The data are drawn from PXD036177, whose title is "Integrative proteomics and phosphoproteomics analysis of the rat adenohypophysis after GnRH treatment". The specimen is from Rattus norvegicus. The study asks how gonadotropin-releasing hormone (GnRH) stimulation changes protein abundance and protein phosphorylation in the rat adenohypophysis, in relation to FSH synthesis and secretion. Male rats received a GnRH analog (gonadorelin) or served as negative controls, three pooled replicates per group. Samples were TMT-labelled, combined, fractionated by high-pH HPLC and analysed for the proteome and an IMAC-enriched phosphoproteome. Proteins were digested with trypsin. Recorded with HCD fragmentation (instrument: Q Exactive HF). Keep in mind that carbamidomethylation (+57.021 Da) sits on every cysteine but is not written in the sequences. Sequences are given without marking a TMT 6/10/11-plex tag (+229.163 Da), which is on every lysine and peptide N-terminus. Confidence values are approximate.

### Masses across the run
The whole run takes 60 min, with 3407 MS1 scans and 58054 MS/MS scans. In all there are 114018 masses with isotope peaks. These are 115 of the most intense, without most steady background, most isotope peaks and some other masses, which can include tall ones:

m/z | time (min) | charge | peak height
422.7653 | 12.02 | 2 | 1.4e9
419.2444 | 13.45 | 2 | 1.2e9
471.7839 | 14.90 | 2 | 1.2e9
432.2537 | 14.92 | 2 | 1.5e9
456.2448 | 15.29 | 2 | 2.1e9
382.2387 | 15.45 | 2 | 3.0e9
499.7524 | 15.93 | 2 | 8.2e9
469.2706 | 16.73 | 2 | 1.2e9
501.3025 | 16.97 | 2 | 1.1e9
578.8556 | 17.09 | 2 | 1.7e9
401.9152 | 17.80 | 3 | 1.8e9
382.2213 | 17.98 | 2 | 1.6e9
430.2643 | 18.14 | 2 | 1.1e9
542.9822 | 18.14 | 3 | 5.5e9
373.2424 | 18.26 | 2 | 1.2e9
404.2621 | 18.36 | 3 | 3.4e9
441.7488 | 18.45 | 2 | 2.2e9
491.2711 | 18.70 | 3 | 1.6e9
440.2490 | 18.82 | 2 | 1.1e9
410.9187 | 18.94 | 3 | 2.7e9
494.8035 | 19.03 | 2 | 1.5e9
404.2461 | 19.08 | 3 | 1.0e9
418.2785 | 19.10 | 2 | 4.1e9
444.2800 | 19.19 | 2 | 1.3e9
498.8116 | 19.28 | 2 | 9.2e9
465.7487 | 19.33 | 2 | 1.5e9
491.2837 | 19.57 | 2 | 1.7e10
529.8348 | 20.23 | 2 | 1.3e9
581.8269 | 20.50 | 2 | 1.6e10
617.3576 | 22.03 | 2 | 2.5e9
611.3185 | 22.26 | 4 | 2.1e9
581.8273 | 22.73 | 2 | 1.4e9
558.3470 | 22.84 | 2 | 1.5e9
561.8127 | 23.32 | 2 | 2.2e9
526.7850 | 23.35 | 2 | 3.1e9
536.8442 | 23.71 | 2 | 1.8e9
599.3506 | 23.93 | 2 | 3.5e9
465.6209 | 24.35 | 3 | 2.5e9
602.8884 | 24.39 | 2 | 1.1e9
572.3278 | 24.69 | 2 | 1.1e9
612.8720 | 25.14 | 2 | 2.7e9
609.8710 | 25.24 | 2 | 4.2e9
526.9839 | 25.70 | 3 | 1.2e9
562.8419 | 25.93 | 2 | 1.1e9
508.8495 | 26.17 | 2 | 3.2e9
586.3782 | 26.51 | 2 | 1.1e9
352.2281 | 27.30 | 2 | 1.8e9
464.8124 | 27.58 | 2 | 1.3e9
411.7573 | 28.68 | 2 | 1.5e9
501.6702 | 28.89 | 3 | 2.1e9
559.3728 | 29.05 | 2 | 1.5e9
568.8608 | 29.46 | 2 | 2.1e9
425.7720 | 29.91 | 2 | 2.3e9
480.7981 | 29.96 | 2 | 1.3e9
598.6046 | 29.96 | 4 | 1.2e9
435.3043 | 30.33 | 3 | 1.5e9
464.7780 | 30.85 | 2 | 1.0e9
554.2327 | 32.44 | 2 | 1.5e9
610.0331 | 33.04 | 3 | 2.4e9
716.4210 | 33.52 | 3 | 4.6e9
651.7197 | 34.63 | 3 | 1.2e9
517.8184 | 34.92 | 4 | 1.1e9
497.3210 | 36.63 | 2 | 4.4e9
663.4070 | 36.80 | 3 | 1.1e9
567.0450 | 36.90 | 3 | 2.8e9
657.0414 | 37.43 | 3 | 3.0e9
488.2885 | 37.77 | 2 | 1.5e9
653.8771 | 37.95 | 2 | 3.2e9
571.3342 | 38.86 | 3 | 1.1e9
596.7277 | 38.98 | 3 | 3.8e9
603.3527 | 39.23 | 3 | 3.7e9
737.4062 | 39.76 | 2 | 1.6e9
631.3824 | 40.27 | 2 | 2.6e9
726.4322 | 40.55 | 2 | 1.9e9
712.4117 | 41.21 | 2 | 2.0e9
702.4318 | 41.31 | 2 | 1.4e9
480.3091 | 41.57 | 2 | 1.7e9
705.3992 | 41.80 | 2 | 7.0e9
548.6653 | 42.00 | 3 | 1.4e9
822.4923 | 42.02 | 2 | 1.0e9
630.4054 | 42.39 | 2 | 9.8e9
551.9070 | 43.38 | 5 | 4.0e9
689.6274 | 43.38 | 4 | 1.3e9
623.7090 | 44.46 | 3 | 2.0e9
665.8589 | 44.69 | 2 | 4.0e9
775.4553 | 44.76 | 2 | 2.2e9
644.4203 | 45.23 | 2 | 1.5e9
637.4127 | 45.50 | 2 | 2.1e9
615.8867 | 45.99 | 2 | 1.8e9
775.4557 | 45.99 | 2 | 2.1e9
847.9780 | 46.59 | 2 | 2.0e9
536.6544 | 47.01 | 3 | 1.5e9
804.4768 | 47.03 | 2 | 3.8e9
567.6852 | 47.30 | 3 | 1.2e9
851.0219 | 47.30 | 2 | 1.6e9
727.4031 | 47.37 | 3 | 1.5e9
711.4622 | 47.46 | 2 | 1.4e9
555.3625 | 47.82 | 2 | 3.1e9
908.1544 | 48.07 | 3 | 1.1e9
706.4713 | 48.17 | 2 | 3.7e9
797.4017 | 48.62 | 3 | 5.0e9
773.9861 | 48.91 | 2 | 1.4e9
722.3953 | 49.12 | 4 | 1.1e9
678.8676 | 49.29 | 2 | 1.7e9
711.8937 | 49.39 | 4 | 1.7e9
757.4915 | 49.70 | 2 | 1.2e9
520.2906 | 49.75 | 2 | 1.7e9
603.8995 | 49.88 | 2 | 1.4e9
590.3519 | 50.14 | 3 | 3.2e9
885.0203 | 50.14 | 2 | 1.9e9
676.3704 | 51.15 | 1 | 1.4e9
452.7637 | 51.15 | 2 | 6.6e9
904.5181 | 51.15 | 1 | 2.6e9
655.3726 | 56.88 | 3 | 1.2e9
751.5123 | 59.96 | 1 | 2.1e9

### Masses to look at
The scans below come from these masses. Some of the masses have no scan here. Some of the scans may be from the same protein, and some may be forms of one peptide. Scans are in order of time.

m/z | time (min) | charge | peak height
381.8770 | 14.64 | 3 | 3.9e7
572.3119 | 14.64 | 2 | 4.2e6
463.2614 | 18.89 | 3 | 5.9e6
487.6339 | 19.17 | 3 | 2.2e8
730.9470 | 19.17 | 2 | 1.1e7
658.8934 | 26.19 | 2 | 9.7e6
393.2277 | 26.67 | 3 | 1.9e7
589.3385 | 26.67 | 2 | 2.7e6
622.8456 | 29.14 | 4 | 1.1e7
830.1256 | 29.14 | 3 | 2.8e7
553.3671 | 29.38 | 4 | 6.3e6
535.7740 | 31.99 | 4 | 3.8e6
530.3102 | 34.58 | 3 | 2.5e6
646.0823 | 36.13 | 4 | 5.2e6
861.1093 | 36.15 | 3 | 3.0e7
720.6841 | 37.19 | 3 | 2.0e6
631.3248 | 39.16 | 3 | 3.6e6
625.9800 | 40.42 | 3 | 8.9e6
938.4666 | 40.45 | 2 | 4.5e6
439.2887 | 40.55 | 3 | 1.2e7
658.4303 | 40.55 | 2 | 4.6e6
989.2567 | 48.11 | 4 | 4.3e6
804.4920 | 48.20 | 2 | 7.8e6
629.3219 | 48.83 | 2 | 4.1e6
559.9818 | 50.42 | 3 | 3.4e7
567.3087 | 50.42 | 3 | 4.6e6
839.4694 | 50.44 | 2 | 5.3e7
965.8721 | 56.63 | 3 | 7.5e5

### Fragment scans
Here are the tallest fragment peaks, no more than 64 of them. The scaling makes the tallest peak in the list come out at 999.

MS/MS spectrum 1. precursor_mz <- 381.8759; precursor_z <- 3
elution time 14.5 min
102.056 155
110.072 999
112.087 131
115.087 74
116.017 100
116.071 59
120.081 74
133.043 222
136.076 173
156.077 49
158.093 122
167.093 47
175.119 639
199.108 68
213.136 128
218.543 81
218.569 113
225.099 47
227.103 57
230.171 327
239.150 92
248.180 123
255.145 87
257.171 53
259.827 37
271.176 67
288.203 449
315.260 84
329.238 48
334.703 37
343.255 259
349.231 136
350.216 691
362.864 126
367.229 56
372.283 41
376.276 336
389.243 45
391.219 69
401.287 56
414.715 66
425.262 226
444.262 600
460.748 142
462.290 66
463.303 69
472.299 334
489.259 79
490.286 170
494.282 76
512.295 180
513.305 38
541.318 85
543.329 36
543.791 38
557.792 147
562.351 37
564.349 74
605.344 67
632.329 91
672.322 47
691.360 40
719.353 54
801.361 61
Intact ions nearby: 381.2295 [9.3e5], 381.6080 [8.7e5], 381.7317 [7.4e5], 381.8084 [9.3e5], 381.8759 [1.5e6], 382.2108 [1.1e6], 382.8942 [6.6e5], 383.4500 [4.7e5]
Proposed sequence: IECSHIR, confident, 99%
Source protein: Nucleolar protein 16 (Nop16, Q1RP77)
Identified fragments:
| m/z | ion |
|---|---|
| 102.056 | immonium E |
| 110.072 | immonium H |
| 112.087 | immonium R-NH3 |
| 133.043 | immonium C(cam) |
| 158.093 | y1-NH3 |
| 175.119 | y1 |
| 213.136 | y3 2+ |
| 225.099 | int. SH |
| 230.171 | tag ion |
| 271.176 | y2-NH3 |
| 288.203 | y2 |
| 315.260 | a1 |
| 343.255 | b1 |
| 425.262 | y3 |
| 472.299 | b2 |
| 494.282 | y4-H2O |
| 512.295 | y4 |
| 632.329 | b3 |
| 672.322 | y5 |
| 719.353 | b4 |
| 801.361 | y6 |

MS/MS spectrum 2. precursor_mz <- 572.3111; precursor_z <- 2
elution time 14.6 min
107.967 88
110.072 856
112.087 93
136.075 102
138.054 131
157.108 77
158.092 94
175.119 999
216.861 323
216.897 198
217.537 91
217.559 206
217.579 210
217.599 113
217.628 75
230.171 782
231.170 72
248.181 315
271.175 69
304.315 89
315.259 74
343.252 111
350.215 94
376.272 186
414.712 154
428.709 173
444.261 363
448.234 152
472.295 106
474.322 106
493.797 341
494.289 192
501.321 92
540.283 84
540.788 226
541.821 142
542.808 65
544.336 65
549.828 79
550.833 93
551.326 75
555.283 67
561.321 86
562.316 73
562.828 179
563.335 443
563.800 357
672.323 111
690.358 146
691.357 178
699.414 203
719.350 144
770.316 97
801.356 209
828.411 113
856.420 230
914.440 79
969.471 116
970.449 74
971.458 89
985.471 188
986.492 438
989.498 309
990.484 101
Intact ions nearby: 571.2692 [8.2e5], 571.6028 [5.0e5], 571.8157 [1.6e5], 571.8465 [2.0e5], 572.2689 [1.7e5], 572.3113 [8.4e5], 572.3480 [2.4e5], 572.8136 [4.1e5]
The same neutral mass as scan 1, in a different charge state and at about the same time. The peaks in common include that scan's b1, b2, b4, y1, y5 and y6.
Proposed sequence: IECSHIR, confident, 98%
Source protein: Nucleolar protein 16 (Nop16, Q1RP77)
Identified fragments:
| m/z | ion |
|---|---|
| 110.072 | immonium H |
| 112.087 | immonium R-NH3 |
| 157.108 | y1-H2O |
| 158.092 | y1-NH3 |
| 175.119 | y1 |
| 230.171 | tag ion |
| 271.175 | y2-NH3 |
| 315.259 | a1 |
| 343.252 | b1 |
| 428.709 | b5 2+ |
| 472.295 | b2 |
| 494.289 | y4-H2O |
| 563.800 | parent-NH3 2+ |
| 672.323 | y5 |
| 691.357 | a4 |
| 719.350 | b4 |
| 801.356 | y6 |
| 856.420 | b5 |

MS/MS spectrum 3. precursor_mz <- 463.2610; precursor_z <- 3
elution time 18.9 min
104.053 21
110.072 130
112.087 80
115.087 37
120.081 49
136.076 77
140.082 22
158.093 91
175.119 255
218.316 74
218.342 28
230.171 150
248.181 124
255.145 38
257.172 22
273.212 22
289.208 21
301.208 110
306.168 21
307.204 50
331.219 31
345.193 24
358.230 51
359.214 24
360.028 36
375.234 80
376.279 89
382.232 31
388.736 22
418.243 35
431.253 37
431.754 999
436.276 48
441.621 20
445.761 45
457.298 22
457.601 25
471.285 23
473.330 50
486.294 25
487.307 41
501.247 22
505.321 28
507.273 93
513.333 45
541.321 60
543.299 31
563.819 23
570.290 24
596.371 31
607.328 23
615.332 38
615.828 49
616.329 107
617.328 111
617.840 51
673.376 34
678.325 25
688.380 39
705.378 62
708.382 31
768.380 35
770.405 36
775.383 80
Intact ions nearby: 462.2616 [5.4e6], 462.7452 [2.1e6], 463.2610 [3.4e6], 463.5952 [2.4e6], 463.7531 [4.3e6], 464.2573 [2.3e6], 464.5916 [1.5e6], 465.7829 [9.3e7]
Proposed sequence: QVRPGMDLSR, confident, 98%
Source protein: Oxysterol-binding protein (Osbpl8, A0A0G2JXN8)
Identified fragments:
| m/z | ion |
|---|---|
| 104.053 | immonium M |
| 112.087 | immonium R-NH3 |
| 158.093 | y1-NH3 |
| 175.119 | y1 |
| 230.171 | tag ion |
| 307.204 | b3 2+ |
| 358.230 | b1 |
| 375.234 | y3 |
| 457.298 | b2 |
| 507.273 | b7 2+ |
| 563.819 | b8 2+ |
| 596.371 | b3-NH3 |
| 607.328 | b9 2+ |
| 678.325 | y6 |
| 775.383 | y7 |

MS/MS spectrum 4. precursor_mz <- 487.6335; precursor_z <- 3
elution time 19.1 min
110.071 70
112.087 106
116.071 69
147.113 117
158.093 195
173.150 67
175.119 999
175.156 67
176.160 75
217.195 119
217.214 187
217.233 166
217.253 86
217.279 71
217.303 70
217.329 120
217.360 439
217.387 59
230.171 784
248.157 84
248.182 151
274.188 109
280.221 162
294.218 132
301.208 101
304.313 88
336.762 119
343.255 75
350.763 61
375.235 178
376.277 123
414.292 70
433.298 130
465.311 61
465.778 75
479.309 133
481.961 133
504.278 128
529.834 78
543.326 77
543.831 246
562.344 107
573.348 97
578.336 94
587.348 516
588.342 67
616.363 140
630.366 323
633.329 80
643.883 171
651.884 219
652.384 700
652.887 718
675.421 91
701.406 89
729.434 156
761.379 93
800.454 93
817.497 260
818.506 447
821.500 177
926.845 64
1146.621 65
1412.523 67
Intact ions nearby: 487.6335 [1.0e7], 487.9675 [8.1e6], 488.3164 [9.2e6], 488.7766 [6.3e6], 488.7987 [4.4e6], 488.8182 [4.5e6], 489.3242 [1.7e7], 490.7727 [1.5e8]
Proposed sequence: KIQEESLR, confident, 99%
Source protein: Eukaryotic translation initiation factor 3 subunit C (Eif3c, B5DFC8)
Identified fragments:
| m/z | ion |
|---|---|
| 112.087 | immonium R-NH3 |
| 158.093 | y1-NH3 |
| 175.119 | y1 |
| 230.171 | tag ion |
| 294.218 | b1 2+ |
| 350.763 | b2 2+ |
| 375.235 | y3 |
| 479.309 | b4 2+ |
| 481.961 | parent-NH3 3+ |
| 504.278 | y4 |
| 543.831 | b5 2+ |
| 587.348 | b6 2+ |
| 761.379 | y6 |

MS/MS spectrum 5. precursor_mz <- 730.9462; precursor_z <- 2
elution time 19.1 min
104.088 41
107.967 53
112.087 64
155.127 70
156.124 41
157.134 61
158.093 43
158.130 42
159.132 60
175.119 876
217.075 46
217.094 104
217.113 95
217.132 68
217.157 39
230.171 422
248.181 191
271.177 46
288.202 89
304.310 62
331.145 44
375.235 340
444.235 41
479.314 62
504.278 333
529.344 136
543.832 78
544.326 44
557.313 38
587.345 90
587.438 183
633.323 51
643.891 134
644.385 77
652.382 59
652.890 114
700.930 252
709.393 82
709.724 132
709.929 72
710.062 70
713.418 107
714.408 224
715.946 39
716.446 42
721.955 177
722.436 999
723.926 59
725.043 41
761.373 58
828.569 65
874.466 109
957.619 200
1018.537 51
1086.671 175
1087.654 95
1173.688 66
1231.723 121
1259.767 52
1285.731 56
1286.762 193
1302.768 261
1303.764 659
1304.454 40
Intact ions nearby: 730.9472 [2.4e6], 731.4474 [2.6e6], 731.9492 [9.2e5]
The same neutral mass as scan 4, at another charge and at about the same time. The peaks in common include that scan's b4 2+, b5 2+, b6 2+, y1, y3, y4 and y6.
Proposed sequence: KIQEESLR, confident, 99%
Source protein: Eukaryotic translation initiation factor 3 subunit C (Eif3c, B5DFC8)
Identified fragments:
| m/z | ion |
|---|---|
| 112.087 | immonium R-NH3 |
| 158.093 | y1-NH3 |
| 175.119 | y1 |
| 230.171 | tag ion |
| 271.177 | y2-NH3 |
| 288.202 | y2 |
| 375.235 | y3 |
| 479.314 | b4 2+ |
| 504.278 | y4 |
| 543.832 | b5 2+ |
| 587.345 | b6 2+ |
| 587.438 | b1 |
| 633.323 | y5 |
| 643.891 | b7 2+ |
| 722.436 | parent-NH3 2+ |
| 761.373 | y6 |
| 828.569 | b3 |
| 874.466 | y7 |
| 957.619 | b4 |
| 1086.671 | b5 |
| 1173.688 | b6 |
| 1286.762 | b7 |

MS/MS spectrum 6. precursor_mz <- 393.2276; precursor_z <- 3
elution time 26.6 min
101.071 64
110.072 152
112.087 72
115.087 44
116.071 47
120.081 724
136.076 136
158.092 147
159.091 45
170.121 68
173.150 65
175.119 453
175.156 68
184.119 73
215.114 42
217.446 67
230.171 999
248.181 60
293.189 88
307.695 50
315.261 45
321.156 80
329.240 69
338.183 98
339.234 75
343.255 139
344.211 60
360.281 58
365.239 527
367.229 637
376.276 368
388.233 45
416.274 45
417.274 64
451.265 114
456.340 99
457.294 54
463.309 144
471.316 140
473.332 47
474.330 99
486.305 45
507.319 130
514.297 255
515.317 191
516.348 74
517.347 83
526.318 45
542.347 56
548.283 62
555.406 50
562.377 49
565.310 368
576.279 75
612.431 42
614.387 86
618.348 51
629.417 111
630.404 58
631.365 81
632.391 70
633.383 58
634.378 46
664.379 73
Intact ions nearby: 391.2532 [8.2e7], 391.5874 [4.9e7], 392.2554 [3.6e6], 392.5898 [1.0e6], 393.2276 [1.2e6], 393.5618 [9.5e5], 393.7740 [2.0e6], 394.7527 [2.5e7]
Proposed sequence: HFVNLYR, confident, 99%
Source protein: 2-oxoglutarate and iron-dependent oxygenase domain-containing protein 3 (Ogfod3, Q5M843)
Identified fragments:
| m/z | ion |
|---|---|
| 110.072 | immonium H |
| 112.087 | immonium R-NH3 |
| 120.081 | immonium F |
| 136.076 | immonium Y |
| 158.092 | y1-NH3 |
| 175.119 | y1 |
| 184.119 | b1 2+ |
| 230.171 | tag ion |
| 321.156 | y2-NH3 |
| 338.183 | y2 |
| 339.234 | a1 |
| 367.229 | b1 |
| 451.265 | y3 |
| 486.305 | a2 |
| 514.297 | b2 |
| 548.283 | y4-NH3 |
| 565.310 | y4 |
| 664.379 | y5 |

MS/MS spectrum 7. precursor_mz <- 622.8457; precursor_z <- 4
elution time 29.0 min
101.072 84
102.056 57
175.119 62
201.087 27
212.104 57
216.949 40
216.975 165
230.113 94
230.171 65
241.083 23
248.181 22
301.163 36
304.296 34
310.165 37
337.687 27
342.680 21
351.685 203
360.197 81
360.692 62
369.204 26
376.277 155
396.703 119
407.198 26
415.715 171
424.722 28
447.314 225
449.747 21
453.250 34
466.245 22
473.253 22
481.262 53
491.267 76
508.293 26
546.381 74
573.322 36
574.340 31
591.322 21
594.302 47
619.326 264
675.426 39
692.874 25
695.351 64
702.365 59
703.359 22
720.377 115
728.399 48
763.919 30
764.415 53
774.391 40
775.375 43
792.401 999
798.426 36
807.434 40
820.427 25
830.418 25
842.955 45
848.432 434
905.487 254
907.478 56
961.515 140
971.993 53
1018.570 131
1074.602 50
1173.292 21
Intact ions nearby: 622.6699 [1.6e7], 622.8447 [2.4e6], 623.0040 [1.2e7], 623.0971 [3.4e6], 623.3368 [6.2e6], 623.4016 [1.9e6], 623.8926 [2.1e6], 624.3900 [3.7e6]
Proposed sequence: SQGAIQGRPPYAASAEEVAK, confident, 99%
Source protein: Family with sequence similarity 120 member A (Fam120a, D4AB03)
Identified fragments:
| m/z | ion |
|---|---|
| 101.072 | immonium Q |
| 102.056 | immonium E |
| 230.171 | tag ion |
| 376.277 | y1 |
| 447.314 | y2 |
| 473.253 | y7-NH3 2+ |
| 508.293 | y8-H2O 2+ |
| 546.381 | y3 |
| 573.322 | b4 |
| 675.426 | y4 |
| 692.874 | b11 2+ |
| 728.399 | b12 2+ |
| 763.919 | b13 2+ |
| 764.415 | b13 2+ iso1 |
| 798.426 | b14-H2O 2+ |
| 807.434 | b14 2+ |
| 842.955 | b15 2+ |
| 907.478 | b16 2+ |
| 971.993 | b17 2+ |
Probably co-isolated: SSSQTQILPTQYQR, charge 3, m/z 622.67; its peaks: y1 175.119, y3 466.245, b3 491.267, y4 594.302, b4 619.326, y5 695.351, b5 720.377, y6 792.401, b6 848.432, y7 905.487, b7 961.515, y8 1018.570, b8 1074.602

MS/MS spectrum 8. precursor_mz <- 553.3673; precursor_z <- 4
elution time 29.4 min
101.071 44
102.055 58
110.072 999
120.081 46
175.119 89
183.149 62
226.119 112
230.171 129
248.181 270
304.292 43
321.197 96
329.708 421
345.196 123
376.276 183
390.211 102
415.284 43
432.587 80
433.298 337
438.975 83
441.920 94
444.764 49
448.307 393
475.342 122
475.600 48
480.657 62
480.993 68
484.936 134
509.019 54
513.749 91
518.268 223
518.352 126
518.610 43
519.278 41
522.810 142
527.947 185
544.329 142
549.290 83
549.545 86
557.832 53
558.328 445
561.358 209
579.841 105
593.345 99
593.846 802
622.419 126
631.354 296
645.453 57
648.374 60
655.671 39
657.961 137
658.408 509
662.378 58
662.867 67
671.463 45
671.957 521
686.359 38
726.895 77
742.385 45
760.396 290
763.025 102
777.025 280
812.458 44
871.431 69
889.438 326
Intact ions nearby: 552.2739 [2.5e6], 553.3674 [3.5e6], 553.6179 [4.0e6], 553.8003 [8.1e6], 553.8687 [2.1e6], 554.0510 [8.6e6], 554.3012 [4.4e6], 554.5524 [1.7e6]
Proposed sequence: KKPTTVPLPQGK, confident, 99%
Source protein: SEC63 homolog, protein translocation regulator (Sec63, A0A8I5ZYJ9)
Identified fragments:
| m/z | ion |
|---|---|
| 101.071 | immonium Q |
| 230.171 | tag ion |
| 321.197 | y4-NH3 2+ |
| 329.708 | y4 2+ |
| 376.276 | y1 |
| 415.284 | b5 3+ |
| 433.298 | y2 |
| 448.307 | b6 3+ |
| 480.657 | b7 3+ |
| 480.993 | b7 3+ iso1 |
| 518.352 | b8 3+ |
| 544.329 | y3-NH3 |
| 561.358 | y3 |
| 622.419 | b5 2+ |
| 658.408 | y4 |
| 671.957 | b6 2+ |
| 777.025 | b8 2+ |

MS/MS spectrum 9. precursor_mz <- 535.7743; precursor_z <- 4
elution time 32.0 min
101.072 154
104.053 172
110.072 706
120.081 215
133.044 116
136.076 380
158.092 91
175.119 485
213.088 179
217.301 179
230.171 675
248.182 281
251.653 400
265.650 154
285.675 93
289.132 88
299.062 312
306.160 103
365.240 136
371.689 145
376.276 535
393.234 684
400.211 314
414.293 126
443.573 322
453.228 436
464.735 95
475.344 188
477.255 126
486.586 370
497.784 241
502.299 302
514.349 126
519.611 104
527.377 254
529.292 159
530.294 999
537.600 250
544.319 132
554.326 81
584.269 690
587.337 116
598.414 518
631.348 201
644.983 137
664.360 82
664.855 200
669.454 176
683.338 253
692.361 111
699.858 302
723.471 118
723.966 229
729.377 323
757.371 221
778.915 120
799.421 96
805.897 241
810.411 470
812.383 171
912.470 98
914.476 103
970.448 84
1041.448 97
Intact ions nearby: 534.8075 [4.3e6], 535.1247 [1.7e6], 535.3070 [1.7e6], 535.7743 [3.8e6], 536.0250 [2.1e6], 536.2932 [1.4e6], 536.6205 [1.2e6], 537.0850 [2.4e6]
Proposed sequence: YHPDKGGDEVMFMR, confident, 99%
Source protein: SEC63 homolog, protein translocation regulator (Sec63, A0A8I5ZYJ9)
Identified fragments:
| m/z | ion |
|---|---|
| 104.053 | immonium M |
| 110.072 | immonium H |
| 120.081 | immonium F |
| 136.076 | immonium Y |
| 158.092 | y1-NH3 |
| 175.119 | y1 |
| 213.088 | int. PD |
| 230.171 | tag ion |
| 265.650 | b2 2+ |
| 289.132 | y2-NH3 |
| 306.160 | y2 |
| 365.240 | a1 |
| 371.689 | b4 2+ |
| 393.234 | b1 |
| 443.573 | b8 3+ |
| 453.228 | y3 |
| 486.586 | b9 3+ |
| 502.299 | a2 |
| 519.611 | b10 3+ |
| 530.294 | b2 |
| 537.600 | y12 3+ |
| 584.269 | y4 |
| 587.337 | int. DKGG |
| 664.855 | b8 2+ |
| 683.338 | y5 |
| 699.858 | y10 2+ |
| 729.377 | b9 2+ |
| 757.371 | y11 2+ |
| 778.915 | b10 2+ |
| 799.421 | int. PDKGGD |
| 805.897 | y12 2+ |
| 812.383 | y6 |
| 1041.448 | y9 |

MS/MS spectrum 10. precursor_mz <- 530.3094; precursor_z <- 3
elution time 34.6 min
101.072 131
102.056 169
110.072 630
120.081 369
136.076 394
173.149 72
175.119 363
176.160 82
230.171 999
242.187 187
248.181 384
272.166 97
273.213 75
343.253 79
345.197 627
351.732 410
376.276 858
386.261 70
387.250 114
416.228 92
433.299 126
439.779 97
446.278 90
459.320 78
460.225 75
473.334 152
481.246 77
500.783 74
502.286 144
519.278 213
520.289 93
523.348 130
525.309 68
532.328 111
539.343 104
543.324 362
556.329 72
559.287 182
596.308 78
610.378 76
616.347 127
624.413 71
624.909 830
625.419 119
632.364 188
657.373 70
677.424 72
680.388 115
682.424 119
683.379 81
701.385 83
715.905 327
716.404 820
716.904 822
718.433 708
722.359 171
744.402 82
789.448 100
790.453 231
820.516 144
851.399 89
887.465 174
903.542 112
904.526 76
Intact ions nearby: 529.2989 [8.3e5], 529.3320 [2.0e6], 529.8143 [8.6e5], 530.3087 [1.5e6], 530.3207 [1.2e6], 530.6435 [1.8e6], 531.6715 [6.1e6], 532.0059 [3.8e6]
Proposed sequence: KDGFCFK, possible, 55%
Source protein: Oxysterol-binding protein (Osbpl8, A0A0G2JXN8), if the peptide is right
Identified fragments:
| m/z | ion |
|---|---|
| 120.081 | immonium F |
| 230.171 | tag ion |
| 351.732 | b2 2+ |
| 376.276 | y1 |
| 523.348 | y2 |
| 683.379 | y3 |
| 887.465 | y5 |

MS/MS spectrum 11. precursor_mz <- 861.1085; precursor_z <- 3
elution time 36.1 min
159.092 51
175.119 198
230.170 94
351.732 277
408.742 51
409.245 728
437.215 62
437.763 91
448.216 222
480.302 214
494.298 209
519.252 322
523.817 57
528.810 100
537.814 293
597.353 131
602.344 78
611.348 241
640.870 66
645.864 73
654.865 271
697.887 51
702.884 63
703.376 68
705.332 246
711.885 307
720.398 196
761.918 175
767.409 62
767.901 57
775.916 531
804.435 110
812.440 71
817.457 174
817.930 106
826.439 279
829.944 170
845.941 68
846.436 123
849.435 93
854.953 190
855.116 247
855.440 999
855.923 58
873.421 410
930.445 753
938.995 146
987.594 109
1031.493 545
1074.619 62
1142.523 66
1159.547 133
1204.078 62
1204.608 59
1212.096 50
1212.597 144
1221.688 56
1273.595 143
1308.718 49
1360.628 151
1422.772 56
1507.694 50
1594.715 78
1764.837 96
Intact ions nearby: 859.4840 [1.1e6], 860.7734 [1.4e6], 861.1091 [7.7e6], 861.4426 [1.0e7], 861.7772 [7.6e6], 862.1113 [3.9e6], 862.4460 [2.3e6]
Proposed sequence: KDDGISFSNQTGPAWAGSER, confident, 99%
Source protein: Eukaryotic translation initiation factor 2 subunit 2 (Eif2s2, A6KI11)
Identified fragments:
| m/z | ion |
|---|---|
| 159.092 | immonium W |
| 175.119 | y1 |
| 230.170 | tag ion |
| 351.732 | b2 2+ |
| 409.245 | b3 2+ |
| 437.215 | y8 2+ |
| 448.216 | y4 |
| 494.298 | b5 2+ |
| 519.252 | y5 |
| 528.810 | b6-H2O 2+ |
| 537.814 | b6 2+ |
| 602.344 | b7-H2O 2+ |
| 611.348 | b7 2+ |
| 645.864 | b8-H2O 2+ |
| 654.865 | b8 2+ |
| 702.884 | b9-H2O 2+ |
| 703.376 | b9-NH3 2+ |
| 705.332 | y6 |
| 711.885 | b9 2+ |
| 767.409 | b10-NH3 2+ |
| 775.916 | b10 2+ |
| 817.930 | b11-NH3 2+ |
| 826.439 | b11 2+ |
| 845.941 | b12-H2O 2+ |
| 846.436 | b12-NH3 2+ |
| 854.953 | b12 2+ |
| 855.440 | parent-NH3 3+ |
| 873.421 | y8 |
| 930.445 | y9 |
| 938.995 | b14 2+ |
| 987.594 | b5 |
| 1031.493 | y10 |
| 1074.619 | b6 |
| 1142.523 | y11-NH3 |
| 1159.547 | y11 |
| 1221.688 | b7 |
| 1273.595 | y12 |
| 1308.718 | b8 |
| 1360.628 | y13 |
| 1422.772 | b9 |
| 1507.694 | y14 |
| 1594.715 | y15 |
| 1764.837 | y17 |

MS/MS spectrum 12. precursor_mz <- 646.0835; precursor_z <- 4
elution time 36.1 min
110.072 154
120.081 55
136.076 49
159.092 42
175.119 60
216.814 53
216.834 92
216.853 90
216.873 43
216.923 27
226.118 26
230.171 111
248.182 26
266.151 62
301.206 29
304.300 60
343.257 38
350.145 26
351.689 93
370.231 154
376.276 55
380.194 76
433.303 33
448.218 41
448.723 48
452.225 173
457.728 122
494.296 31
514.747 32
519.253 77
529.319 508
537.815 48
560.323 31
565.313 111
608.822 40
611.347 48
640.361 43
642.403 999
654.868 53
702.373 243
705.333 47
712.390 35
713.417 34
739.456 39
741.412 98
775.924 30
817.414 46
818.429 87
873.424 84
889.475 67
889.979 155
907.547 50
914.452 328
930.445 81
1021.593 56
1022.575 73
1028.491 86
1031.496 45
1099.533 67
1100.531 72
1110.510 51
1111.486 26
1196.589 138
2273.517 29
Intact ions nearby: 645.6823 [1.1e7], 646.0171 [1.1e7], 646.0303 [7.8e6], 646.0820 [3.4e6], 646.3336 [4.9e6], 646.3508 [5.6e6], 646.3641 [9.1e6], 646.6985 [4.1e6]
Same neutral mass as scan 11, at another charge and at about the same time. The peaks in common include scan 11's b10 2+, y1, y4, y5, y6, y8, y9 and y10.
Proposed sequence: KDDGISFSNQTGPAWAGSER, probable, 90%
Source protein: Eukaryotic translation initiation factor 2 subunit 2 (Eif2s2, A6KI11)
Identified fragments:
| m/z | ion |
|---|---|
| 120.081 | immonium F |
| 159.092 | immonium W |
| 175.119 | y1 |
| 230.171 | tag ion |
| 448.218 | y4 |
| 494.296 | b5 2+ |
| 519.253 | y5 |
| 537.815 | b6 2+ |
| 611.347 | b7 2+ |
| 654.868 | b8 2+ |
| 705.333 | y6 |
| 775.924 | b10 2+ |
| 873.424 | y8 |
| 930.445 | y9 |
| 1031.496 | y10 |
Probably co-isolated: IADLPPANPDHIGGYR, charge 3, m/z 645.68; its peaks: y4 452.225, b3 529.319, y5 565.313, b4 642.403, y6 702.373, b5 739.456, b7 907.547, y8 914.452, b8 1021.593, y9 1028.491, y10 1099.533, y11 1196.589

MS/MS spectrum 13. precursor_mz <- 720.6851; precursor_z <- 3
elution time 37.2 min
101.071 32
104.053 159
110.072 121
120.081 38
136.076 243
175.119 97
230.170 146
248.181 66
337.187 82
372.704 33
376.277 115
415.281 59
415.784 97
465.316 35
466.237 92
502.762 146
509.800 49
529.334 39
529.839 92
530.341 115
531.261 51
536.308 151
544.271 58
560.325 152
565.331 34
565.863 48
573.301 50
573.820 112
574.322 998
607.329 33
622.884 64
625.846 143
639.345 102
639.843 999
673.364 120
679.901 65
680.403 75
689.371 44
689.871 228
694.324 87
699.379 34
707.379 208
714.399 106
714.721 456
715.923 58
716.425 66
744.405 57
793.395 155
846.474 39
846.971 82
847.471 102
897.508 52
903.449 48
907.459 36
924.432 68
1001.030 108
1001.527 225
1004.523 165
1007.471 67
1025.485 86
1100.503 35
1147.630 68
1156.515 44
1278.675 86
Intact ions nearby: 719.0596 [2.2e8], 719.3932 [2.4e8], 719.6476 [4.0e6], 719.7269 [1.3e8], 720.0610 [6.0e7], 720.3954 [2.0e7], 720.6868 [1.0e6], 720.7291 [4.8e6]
Proposed sequence: GEDYVMTMPYAHCK, confident, 99%
Source protein: Oxysterol-binding protein (Osbpl8, A0A0G2JXN8)
Identified fragments:
| m/z | ion |
|---|---|
| 104.053 | immonium M |
| 110.072 | immonium H |
| 136.076 | immonium Y |
| 230.170 | tag ion |
| 337.187 | y3 2+ |
| 372.704 | y4 2+ |
| 376.277 | y1 |
| 502.762 | y6 2+ |
| 531.261 | b3 |
| 536.308 | y2 |
| 673.364 | y3 |
| 694.324 | b4 |
| 744.405 | y4 |
| 793.395 | b5 |
| 907.459 | y5 |
| 924.432 | b6 |
| 1004.523 | y6 |
| 1007.471 | b7-H2O |
| 1025.485 | b7 |
| 1156.515 | b8 |

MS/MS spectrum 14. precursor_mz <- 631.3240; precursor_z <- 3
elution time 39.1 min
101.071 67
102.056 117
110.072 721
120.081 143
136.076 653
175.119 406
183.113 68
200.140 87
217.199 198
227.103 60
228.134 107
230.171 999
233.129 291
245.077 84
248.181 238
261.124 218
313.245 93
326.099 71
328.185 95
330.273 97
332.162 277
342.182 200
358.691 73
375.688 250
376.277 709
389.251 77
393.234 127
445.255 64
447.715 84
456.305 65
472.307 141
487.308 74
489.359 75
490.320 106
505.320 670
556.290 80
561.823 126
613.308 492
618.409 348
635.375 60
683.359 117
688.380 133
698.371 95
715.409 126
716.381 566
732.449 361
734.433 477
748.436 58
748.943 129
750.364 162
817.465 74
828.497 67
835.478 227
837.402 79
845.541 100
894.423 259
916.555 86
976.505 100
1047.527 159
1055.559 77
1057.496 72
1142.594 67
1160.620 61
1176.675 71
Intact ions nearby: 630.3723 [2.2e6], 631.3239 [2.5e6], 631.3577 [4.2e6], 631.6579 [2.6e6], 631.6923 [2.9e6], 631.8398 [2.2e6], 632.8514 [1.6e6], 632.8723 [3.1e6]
Proposed sequence: YIIDTYGSHGAFYR, confident, 99%
Source protein: Mannosidase, endo-alpha-like (Maneal, F1M1G2)
Identified fragments:
| m/z | ion |
|---|---|
| 110.072 | immonium H |
| 120.081 | immonium F |
| 136.076 | immonium Y |
| 175.119 | y1 |
| 230.171 | tag ion |
| 375.688 | y6 2+ |
| 393.234 | b1 |
| 447.715 | y8 2+ |
| 556.290 | y4 |
| 613.308 | y5 |
| 734.433 | b4 |
| 750.364 | y6 |
| 817.465 | b5-H2O |
| 835.478 | b5 |
| 837.402 | y7 |
| 894.423 | y8 |
| 1055.559 | b7 |
| 1057.496 | y9 |
| 1142.594 | b8 |

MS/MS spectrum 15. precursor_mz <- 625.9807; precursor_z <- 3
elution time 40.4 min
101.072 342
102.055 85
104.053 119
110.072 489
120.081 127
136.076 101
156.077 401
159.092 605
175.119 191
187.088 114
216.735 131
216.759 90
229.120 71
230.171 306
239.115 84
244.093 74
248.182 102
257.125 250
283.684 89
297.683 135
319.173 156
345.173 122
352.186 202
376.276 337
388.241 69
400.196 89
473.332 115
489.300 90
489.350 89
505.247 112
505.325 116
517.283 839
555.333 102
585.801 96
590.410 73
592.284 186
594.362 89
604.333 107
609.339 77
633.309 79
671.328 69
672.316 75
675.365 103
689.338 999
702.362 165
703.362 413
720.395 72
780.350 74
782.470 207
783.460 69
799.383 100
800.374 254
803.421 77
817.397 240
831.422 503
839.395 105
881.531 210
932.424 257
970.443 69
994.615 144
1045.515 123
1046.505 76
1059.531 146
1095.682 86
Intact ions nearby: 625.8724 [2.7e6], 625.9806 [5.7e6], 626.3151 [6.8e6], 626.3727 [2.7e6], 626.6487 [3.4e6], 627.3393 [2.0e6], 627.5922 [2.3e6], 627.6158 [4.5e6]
Proposed sequence: ASEWQLDQPSWSGR, confident, 99%
Source protein: Adaptin ear-binding coat-associated protein 2 (Necap2, Q6P756)
Identified fragments:
| m/z | ion |
|---|---|
| 101.072 | immonium Q |
| 102.055 | immonium E |
| 159.092 | immonium W |
| 175.119 | y1 |
| 229.120 | int. LD |
| 230.171 | tag ion |
| 244.093 | int. DQ |
| 319.173 | y3 |
| 345.173 | y6 2+ |
| 388.241 | b2 |
| 400.196 | y7-H2O 2+ |
| 505.247 | y4 |
| 517.283 | b3 |
| 592.284 | y5 |
| 671.328 | y6-H2O |
| 672.316 | y6-NH3 |
| 675.365 | a4 |
| 689.338 | y6 |
| 703.362 | b4 |
| 799.383 | y7-H2O |
| 800.374 | y7-NH3 |
| 803.421 | a5 |
| 817.397 | y7 |
| 831.422 | b5 |
| 932.424 | y8 |
| 1045.515 | y9 |
| 1059.531 | b7 |

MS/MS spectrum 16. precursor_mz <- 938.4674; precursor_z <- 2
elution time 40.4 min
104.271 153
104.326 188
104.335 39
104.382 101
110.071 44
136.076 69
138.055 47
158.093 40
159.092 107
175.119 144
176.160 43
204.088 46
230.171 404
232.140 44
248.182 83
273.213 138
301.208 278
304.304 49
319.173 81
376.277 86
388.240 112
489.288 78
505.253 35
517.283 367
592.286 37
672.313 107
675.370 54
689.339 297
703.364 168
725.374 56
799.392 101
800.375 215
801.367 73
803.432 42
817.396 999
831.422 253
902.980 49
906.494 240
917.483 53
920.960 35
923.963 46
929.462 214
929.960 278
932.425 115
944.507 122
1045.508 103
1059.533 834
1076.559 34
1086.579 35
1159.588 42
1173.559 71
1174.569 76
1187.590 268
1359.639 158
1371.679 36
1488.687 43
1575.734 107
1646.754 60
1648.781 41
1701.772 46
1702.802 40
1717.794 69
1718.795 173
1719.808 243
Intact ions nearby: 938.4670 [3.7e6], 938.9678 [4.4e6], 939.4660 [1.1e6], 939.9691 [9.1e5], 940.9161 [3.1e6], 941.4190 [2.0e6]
Same neutral mass as scan 15, in a different charge state and at about the same time. Recurring here: scan 15's y1, y3, y4, y5, y6, y7, y8 and y9.
Proposed sequence: ASEWQLDQPSWSGR, confident, 99%
Source protein: Adaptin ear-binding coat-associated protein 2 (Necap2, Q6P756)
Identified fragments:
| m/z | ion |
|---|---|
| 158.093 | y1-NH3 |
| 159.092 | immonium W |
| 175.119 | y1 |
| 230.171 | tag ion |
| 232.140 | y2 |
| 273.213 | a1 |
| 301.208 | b1 |
| 319.173 | y3 |
| 388.240 | b2 |
| 489.288 | a3 |
| 505.253 | y4 |
| 517.283 | b3 |
| 592.286 | y5 |
| 672.313 | y6-NH3 |
| 675.370 | a4 |
| 689.339 | y6 |
| 703.364 | b4 |
| 799.392 | y7-H2O |
| 800.375 | y7-NH3 |
| 803.432 | a5 |
| 817.396 | y7 |
| 831.422 | b5 |
| 929.462 | parent-H2O 2+ |
| 929.960 | parent-NH3 2+ |
| 932.425 | y8 |
| 944.507 | b6 |
| 1045.508 | y9 |
| 1059.533 | b7 |
| 1173.559 | y10 |
| 1174.569 | y10 iso1 |
| 1187.590 | b8 |
| 1359.639 | y11 |
| 1371.679 | b10 |
| 1488.687 | y12 |
| 1575.734 | y13 |

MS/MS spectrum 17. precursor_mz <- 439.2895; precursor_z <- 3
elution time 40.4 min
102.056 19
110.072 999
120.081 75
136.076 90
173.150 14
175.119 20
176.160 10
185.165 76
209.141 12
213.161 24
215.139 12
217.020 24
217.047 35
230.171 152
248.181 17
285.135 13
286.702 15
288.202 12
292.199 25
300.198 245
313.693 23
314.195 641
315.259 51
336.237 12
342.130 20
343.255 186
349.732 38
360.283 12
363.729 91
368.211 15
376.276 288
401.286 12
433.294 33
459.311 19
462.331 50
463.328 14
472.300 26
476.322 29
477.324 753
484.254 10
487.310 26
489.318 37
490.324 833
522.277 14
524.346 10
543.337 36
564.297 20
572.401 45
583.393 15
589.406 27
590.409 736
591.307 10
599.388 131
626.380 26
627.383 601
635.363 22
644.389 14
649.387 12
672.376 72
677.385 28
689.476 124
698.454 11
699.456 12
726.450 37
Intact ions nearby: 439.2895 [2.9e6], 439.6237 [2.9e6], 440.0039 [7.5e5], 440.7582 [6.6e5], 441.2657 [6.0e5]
Proposed sequence: IFHVLTK, confident, 99%
Source protein: Family with sequence similarity 120 member A (Fam120a, D4AB03)
Identified fragments:
| m/z | ion |
|---|---|
| 110.072 | immonium H |
| 120.081 | immonium F |
| 185.165 | int. VL-CO |
| 213.161 | int. VL |
| 215.139 | int. LT |
| 230.171 | tag ion |
| 285.135 | int. FH |
| 286.702 | y3-H2O 2+ |
| 314.195 | b3 2+ |
| 315.259 | a1 |
| 336.237 | y4-H2O 2+ |
| 343.255 | b1 |
| 363.729 | b4 2+ |
| 376.276 | y1 |
| 459.311 | y2-H2O |
| 462.331 | a2 |
| 477.324 | y2 |
| 487.310 | y6 2+ |
| 490.324 | b2 |
| 572.401 | y3-H2O |
| 590.409 | y3 |
| 599.388 | a3 |
| 627.383 | b3 |
| 689.476 | y4 |
| 698.454 | a4 |
| 726.450 | b4 |

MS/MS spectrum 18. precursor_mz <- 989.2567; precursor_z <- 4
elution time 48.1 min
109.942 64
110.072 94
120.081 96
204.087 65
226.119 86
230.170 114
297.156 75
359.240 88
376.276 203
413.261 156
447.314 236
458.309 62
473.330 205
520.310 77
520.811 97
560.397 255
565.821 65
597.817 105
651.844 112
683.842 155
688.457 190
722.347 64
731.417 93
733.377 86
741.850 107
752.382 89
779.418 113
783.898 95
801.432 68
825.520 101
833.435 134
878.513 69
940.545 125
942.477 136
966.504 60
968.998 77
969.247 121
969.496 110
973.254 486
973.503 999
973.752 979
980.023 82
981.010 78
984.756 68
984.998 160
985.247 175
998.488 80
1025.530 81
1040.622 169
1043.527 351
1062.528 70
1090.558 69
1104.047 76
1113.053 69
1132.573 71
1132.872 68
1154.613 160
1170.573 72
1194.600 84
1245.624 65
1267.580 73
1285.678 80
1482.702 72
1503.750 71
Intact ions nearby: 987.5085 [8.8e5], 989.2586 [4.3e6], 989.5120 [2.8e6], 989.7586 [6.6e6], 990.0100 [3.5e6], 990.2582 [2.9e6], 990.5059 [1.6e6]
Proposed sequence: M[Oxidation]MVDKDGDVTVTNDGATILSMMDVDHQIAK, likely, 65%; MM[Oxidation]VDKDGDVTVTNDGATILSMMDVDHQIAK, unlikely, 35%
Source protein: T-complex protein 1 subunit epsilon (Cct5, Q68FQ0)
Identified fragments, taking the likeliest candidate:
| m/z | ion |
|---|---|
| 110.072 | immonium H |
| 230.170 | tag ion |
| 376.276 | y1 |
| 413.261 | y5 2+ |
| 447.314 | y2 |
| 520.310 | y7 2+ |
| 520.811 | y7 2+ iso1 |
| 560.397 | y3 |
| 597.817 | b6 2+ |
| 683.842 | b8 2+ |
| 688.457 | y4 |
| 722.347 | b4 |
| 733.377 | b9 2+ |
| 752.382 | y11 2+ |
| 783.898 | b10 2+ |
| 825.520 | y5 |
| 833.435 | b11 2+ |
| 940.545 | y6 |
| 973.254 | parent-CH4SO 4+ |
| 973.503 | parent-CH4SO 4+ iso1 |
| 973.752 | parent-CH4SO 4+ iso2 |
| 980.023 | y16 2+ |
| 984.756 | parent-H2O 4+ |
| 984.998 | parent-NH3 4+ |
| 985.247 | parent-NH3 4+ iso1 |
| 998.488 | b14 2+ |
| 1062.528 | b16 2+ |
| 1104.047 | b17-H2O 2+ |
| 1113.053 | b17 2+ |
| 1194.600 | y20 2+ |
| 1285.678 | y9 |
| 1503.750 | y11 |

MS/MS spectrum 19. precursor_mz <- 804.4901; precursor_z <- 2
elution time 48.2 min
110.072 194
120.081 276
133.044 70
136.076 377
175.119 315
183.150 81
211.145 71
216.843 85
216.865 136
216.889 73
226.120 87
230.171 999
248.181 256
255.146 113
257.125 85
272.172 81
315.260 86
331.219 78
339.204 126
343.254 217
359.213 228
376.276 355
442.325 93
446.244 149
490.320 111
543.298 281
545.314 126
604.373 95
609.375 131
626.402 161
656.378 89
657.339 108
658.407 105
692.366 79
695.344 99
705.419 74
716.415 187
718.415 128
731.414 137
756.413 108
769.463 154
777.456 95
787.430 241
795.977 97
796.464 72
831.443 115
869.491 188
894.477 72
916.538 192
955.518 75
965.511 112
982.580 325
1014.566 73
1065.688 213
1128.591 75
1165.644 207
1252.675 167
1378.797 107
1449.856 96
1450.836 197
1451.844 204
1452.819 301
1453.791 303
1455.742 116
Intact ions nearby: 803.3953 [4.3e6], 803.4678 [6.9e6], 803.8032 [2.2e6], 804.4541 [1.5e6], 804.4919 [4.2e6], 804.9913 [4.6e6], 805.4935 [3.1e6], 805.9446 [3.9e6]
Proposed sequence: PTDNVLIPQLIR, confident, 99%
Source protein: SEC63 homolog, protein translocation regulator (Sec63, A0A8I5ZYJ9)
Identified fragments:
| m/z | ion |
|---|---|
| 175.119 | y1 |
| 230.171 | tag ion |
| 543.298 | b3 |
| 609.375 | y5-NH3 |
| 626.402 | y5 |
| 657.339 | b4 |
| 756.413 | b5 |
| 795.977 | parent-NH3 2+ |
| 869.491 | b6 |
| 982.580 | b7 |
| 1065.688 | y9 |

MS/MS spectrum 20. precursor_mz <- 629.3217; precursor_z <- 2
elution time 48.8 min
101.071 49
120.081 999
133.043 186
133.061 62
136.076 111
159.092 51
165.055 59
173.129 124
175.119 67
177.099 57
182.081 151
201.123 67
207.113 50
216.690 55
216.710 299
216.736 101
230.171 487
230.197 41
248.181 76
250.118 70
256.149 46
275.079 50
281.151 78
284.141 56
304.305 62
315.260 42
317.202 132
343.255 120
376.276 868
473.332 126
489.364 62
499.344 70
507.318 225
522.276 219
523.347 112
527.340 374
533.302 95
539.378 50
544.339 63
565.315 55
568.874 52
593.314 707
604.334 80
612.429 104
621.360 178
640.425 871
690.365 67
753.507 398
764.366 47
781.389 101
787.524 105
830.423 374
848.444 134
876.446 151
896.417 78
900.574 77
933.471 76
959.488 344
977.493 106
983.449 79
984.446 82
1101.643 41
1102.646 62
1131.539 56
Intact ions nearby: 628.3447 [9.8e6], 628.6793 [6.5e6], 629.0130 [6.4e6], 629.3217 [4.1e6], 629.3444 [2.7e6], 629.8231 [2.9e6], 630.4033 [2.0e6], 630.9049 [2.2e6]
Proposed sequence: YEAPWTVY, confident, 99%
Source protein: DDB1- and CUL4-associated factor 7 (Dcaf7, A6HJZ8)
Identified fragments:
| m/z | ion |
|---|---|
| 136.076 | immonium Y |
| 159.092 | immonium W |
| 182.081 | y1 |
| 230.171 | tag ion |
| 281.151 | y2 |
| 522.276 | b2 |
| 565.315 | a3 |
| 593.314 | b3 |
| 690.365 | b4 |
| 876.446 | b5 |
| 959.488 | b6-H2O |
| 977.493 | b6 |

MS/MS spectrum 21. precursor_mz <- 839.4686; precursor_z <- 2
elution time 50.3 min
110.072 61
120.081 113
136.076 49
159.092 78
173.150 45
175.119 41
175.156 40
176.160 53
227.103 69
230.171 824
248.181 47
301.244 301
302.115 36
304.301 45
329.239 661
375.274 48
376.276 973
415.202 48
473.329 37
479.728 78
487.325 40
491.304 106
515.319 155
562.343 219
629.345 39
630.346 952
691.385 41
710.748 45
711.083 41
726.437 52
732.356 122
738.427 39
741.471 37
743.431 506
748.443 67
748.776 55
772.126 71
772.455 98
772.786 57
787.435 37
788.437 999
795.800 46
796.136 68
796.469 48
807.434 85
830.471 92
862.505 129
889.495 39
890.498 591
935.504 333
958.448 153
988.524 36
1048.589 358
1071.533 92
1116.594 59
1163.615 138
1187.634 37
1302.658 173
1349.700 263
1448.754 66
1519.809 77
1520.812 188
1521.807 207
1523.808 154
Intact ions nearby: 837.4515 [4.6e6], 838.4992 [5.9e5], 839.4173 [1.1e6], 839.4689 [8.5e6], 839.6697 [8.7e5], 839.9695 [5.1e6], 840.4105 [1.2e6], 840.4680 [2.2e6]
Proposed sequence: VWDLFPEADK, confident, 99%
Source protein: Eukaryotic translation initiation factor 3 subunit C (Eif3c, B5DFC8)
Identified fragments:
| m/z | ion |
|---|---|
| 120.081 | immonium F |
| 159.092 | immonium W |
| 227.103 | int. PE |
| 230.171 | tag ion |
| 301.244 | a1 |
| 302.115 | int. WD |
| 329.239 | b1 |
| 376.276 | y1 |
| 415.202 | int. WDL |
| 487.325 | a2 |
| 491.304 | y2 |
| 515.319 | b2 |
| 562.343 | y3 |
| 630.346 | b3 |
| 691.385 | y4 |
| 743.431 | b4 |
| 788.437 | y5 |
| 830.471 | parent-H2O 2+ |
| 862.505 | a5 |
| 890.498 | b5 |
| 935.504 | y6 |
| 1048.589 | y7 |
| 1116.594 | b7 |
| 1163.615 | y8 |
| 1187.634 | b8 |
| 1302.658 | b9 |
| 1349.700 | y9 |

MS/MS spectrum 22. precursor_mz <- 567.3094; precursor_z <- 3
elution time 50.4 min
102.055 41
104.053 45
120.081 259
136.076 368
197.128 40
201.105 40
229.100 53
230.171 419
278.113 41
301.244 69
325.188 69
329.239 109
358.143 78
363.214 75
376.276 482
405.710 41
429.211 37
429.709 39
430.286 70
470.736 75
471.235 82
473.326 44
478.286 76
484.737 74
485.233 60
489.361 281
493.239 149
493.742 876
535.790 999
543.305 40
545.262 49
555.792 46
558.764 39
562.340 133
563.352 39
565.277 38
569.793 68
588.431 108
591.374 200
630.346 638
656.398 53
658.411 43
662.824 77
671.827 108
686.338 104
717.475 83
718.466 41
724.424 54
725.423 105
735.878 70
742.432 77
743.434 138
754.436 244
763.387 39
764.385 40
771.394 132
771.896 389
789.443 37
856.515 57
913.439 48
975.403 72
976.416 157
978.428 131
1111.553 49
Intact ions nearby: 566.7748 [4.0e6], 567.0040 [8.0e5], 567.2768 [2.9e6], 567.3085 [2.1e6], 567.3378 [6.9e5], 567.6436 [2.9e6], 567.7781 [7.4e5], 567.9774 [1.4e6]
Against scan 21, the neutral mass is about 21.98 Da heavier. Shared peaks include scan 21's b1, b3, b4, y1 and y3.
Proposed sequence: VWDLFPEADK, carrying a sodium ion in place of a proton (+21.982 Da) at an undetermined site, probable, 90%
Source protein: Eukaryotic translation initiation factor 3 subunit C (Eif3c, B5DFC8)
Identified fragments:
| m/z | ion |
|---|---|
| 120.081 | immonium F |
| 230.171 | tag ion |
| 301.244 | a1 |
| 329.239 | b1 |
| 376.276 | y1 |
| 405.710 | y5 2+ |
| 470.736 | y6-NH3 2+ |
| 471.235 | y6-NH3 2+ iso1 |
| 535.790 | y7 2+ |
| 562.340 | y3 |
| 630.346 | b3 |
| 686.338 | y9 2+ |
| 725.423 | b4-H2O |
| 743.434 | b4 |

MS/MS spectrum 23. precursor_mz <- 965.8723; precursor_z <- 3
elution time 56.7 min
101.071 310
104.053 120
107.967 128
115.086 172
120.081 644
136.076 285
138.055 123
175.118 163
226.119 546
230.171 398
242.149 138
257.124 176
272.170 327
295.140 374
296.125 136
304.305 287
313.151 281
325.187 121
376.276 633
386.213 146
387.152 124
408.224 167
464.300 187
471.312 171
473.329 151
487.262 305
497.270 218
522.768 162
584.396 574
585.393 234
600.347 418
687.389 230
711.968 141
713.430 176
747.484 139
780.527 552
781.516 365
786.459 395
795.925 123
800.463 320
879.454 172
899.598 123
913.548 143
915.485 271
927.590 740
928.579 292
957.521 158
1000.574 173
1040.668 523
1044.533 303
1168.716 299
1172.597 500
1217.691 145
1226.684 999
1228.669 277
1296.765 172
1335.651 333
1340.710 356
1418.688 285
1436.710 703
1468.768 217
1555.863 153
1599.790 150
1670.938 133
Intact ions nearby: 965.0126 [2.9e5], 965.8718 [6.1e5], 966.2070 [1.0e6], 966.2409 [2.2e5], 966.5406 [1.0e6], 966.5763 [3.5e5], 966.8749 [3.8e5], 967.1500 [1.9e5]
Proposed sequence: LQLPVFLQQMQNPESLSILTNPR, confident, 99%
Source protein: Ubiquilin-4 (Ubqln4, D4A3P1)
Identified fragments:
| m/z | ion |
|---|---|
| 101.071 | immonium Q |
| 104.053 | immonium M |
| 120.081 | immonium F |
| 175.118 | y1 |
| 230.171 | tag ion |
| 242.149 | int. QL |
| 257.124 | int. QQ |
| 272.170 | y2 |
| 295.140 | int. TNP-H2O |
| 313.151 | int. TNP |
| 386.213 | y3 |
| 471.312 | b2 |
| 487.262 | y4 |
| 584.396 | b3 |
| 600.347 | y5 |
| 713.430 | y6 |
| 780.527 | b5 |
| 800.463 | y7 |
| 913.548 | y8 |
| 927.590 | b6 |
| 1000.574 | y9 |
| 1040.668 | b7 |
| 1168.716 | b8 |
| 1226.684 | y11 |
| 1296.765 | b9 |
| 1340.710 | y12 |
| 1468.768 | y13 |
| 1555.863 | b11 |
| 1599.790 | y14 |

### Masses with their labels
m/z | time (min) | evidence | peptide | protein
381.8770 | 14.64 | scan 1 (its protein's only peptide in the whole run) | IECSHIR | Nop16 (rests on one peptide)
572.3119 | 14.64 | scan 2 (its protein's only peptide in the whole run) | IECSHIR | Nop16 (rests on one peptide)
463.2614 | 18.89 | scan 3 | QVRPGMDLSR | Osbpl8
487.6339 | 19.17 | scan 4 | KIQEESLR | Eif3c
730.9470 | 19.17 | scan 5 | KIQEESLR | Eif3c
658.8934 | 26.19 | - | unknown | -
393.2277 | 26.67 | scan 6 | HFVNLYR | Ogfod3
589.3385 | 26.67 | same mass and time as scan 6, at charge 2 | HFVNLYR | Ogfod3
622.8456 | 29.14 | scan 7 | SQGAIQGRPPYAASAEEVAK | Fam120a
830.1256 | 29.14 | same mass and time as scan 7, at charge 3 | SQGAIQGRPPYAASAEEVAK | Fam120a
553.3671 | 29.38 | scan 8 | KKPTTVPLPQGK | Sec63
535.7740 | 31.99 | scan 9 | YHPDKGGDEVMFMR | Sec63
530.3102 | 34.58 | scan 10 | KDGFCFK (uncertain) | Osbpl8, if the peptide is right
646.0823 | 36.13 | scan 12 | KDDGISFSNQTGPAWAGSER | Eif2s2
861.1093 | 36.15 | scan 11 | KDDGISFSNQTGPAWAGSER | Eif2s2
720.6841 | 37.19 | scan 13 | GEDYVMTMPYAHCK | Osbpl8
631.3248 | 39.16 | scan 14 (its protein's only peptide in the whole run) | YIIDTYGSHGAFYR | Maneal (rests on one peptide)
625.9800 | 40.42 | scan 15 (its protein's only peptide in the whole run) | ASEWQLDQPSWSGR | Necap2 (rests on one peptide)
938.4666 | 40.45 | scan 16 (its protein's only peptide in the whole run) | ASEWQLDQPSWSGR | Necap2 (rests on one peptide)
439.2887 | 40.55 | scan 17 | IFHVLTK | Fam120a
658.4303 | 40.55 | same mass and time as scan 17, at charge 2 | IFHVLTK | Fam120a
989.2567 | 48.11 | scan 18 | M[Oxidation]MVDKDGDVTVTNDGATILSMMDVDHQIAK (site uncertain) | Cct5
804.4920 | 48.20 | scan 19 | PTDNVLIPQLIR | Sec63
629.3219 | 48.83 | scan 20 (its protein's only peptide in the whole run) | YEAPWTVY | Dcaf7 (rests on one peptide)
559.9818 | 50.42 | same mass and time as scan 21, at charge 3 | VWDLFPEADK | Eif3c
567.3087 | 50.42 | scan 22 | VWDLFPEADK with a sodium ion in place of a proton (+21.982 Da); the site is not settled | Eif3c
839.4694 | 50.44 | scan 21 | VWDLFPEADK | Eif3c
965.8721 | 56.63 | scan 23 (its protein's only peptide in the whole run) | LQLPVFLQQMQNPESLSILTNPR | Ubqln4 (rests on one peptide)

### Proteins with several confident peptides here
- Scans 3 and 13: 2 peptides of Oxysterol-binding protein (Osbpl8, A0A0G2JXN8). These scans cover residues 434-443 and 584-597 of its 910 residues. Scan 10 may belong here too.
- Scans 4, 5, 21 and 22: 2 peptides of Eukaryotic translation initiation factor 3 subunit C (Eif3c, B5DFC8). These scans cover residues 763-772 and 780-787 of its 911 residues.
- Scans 7 and 17: 2 peptides of Family with sequence similarity 120 member A (Fam120a, D4AB03). These scans cover residues 570-576 and 1008-1027 of its 1116 residues.
- Scans 8, 9 and 19: 3 peptides of SEC63 homolog, protein translocation regulator (Sec63, A0A8I5ZYJ9). These scans cover residues 131-144, 268-279 and 534-545 of its 760 residues.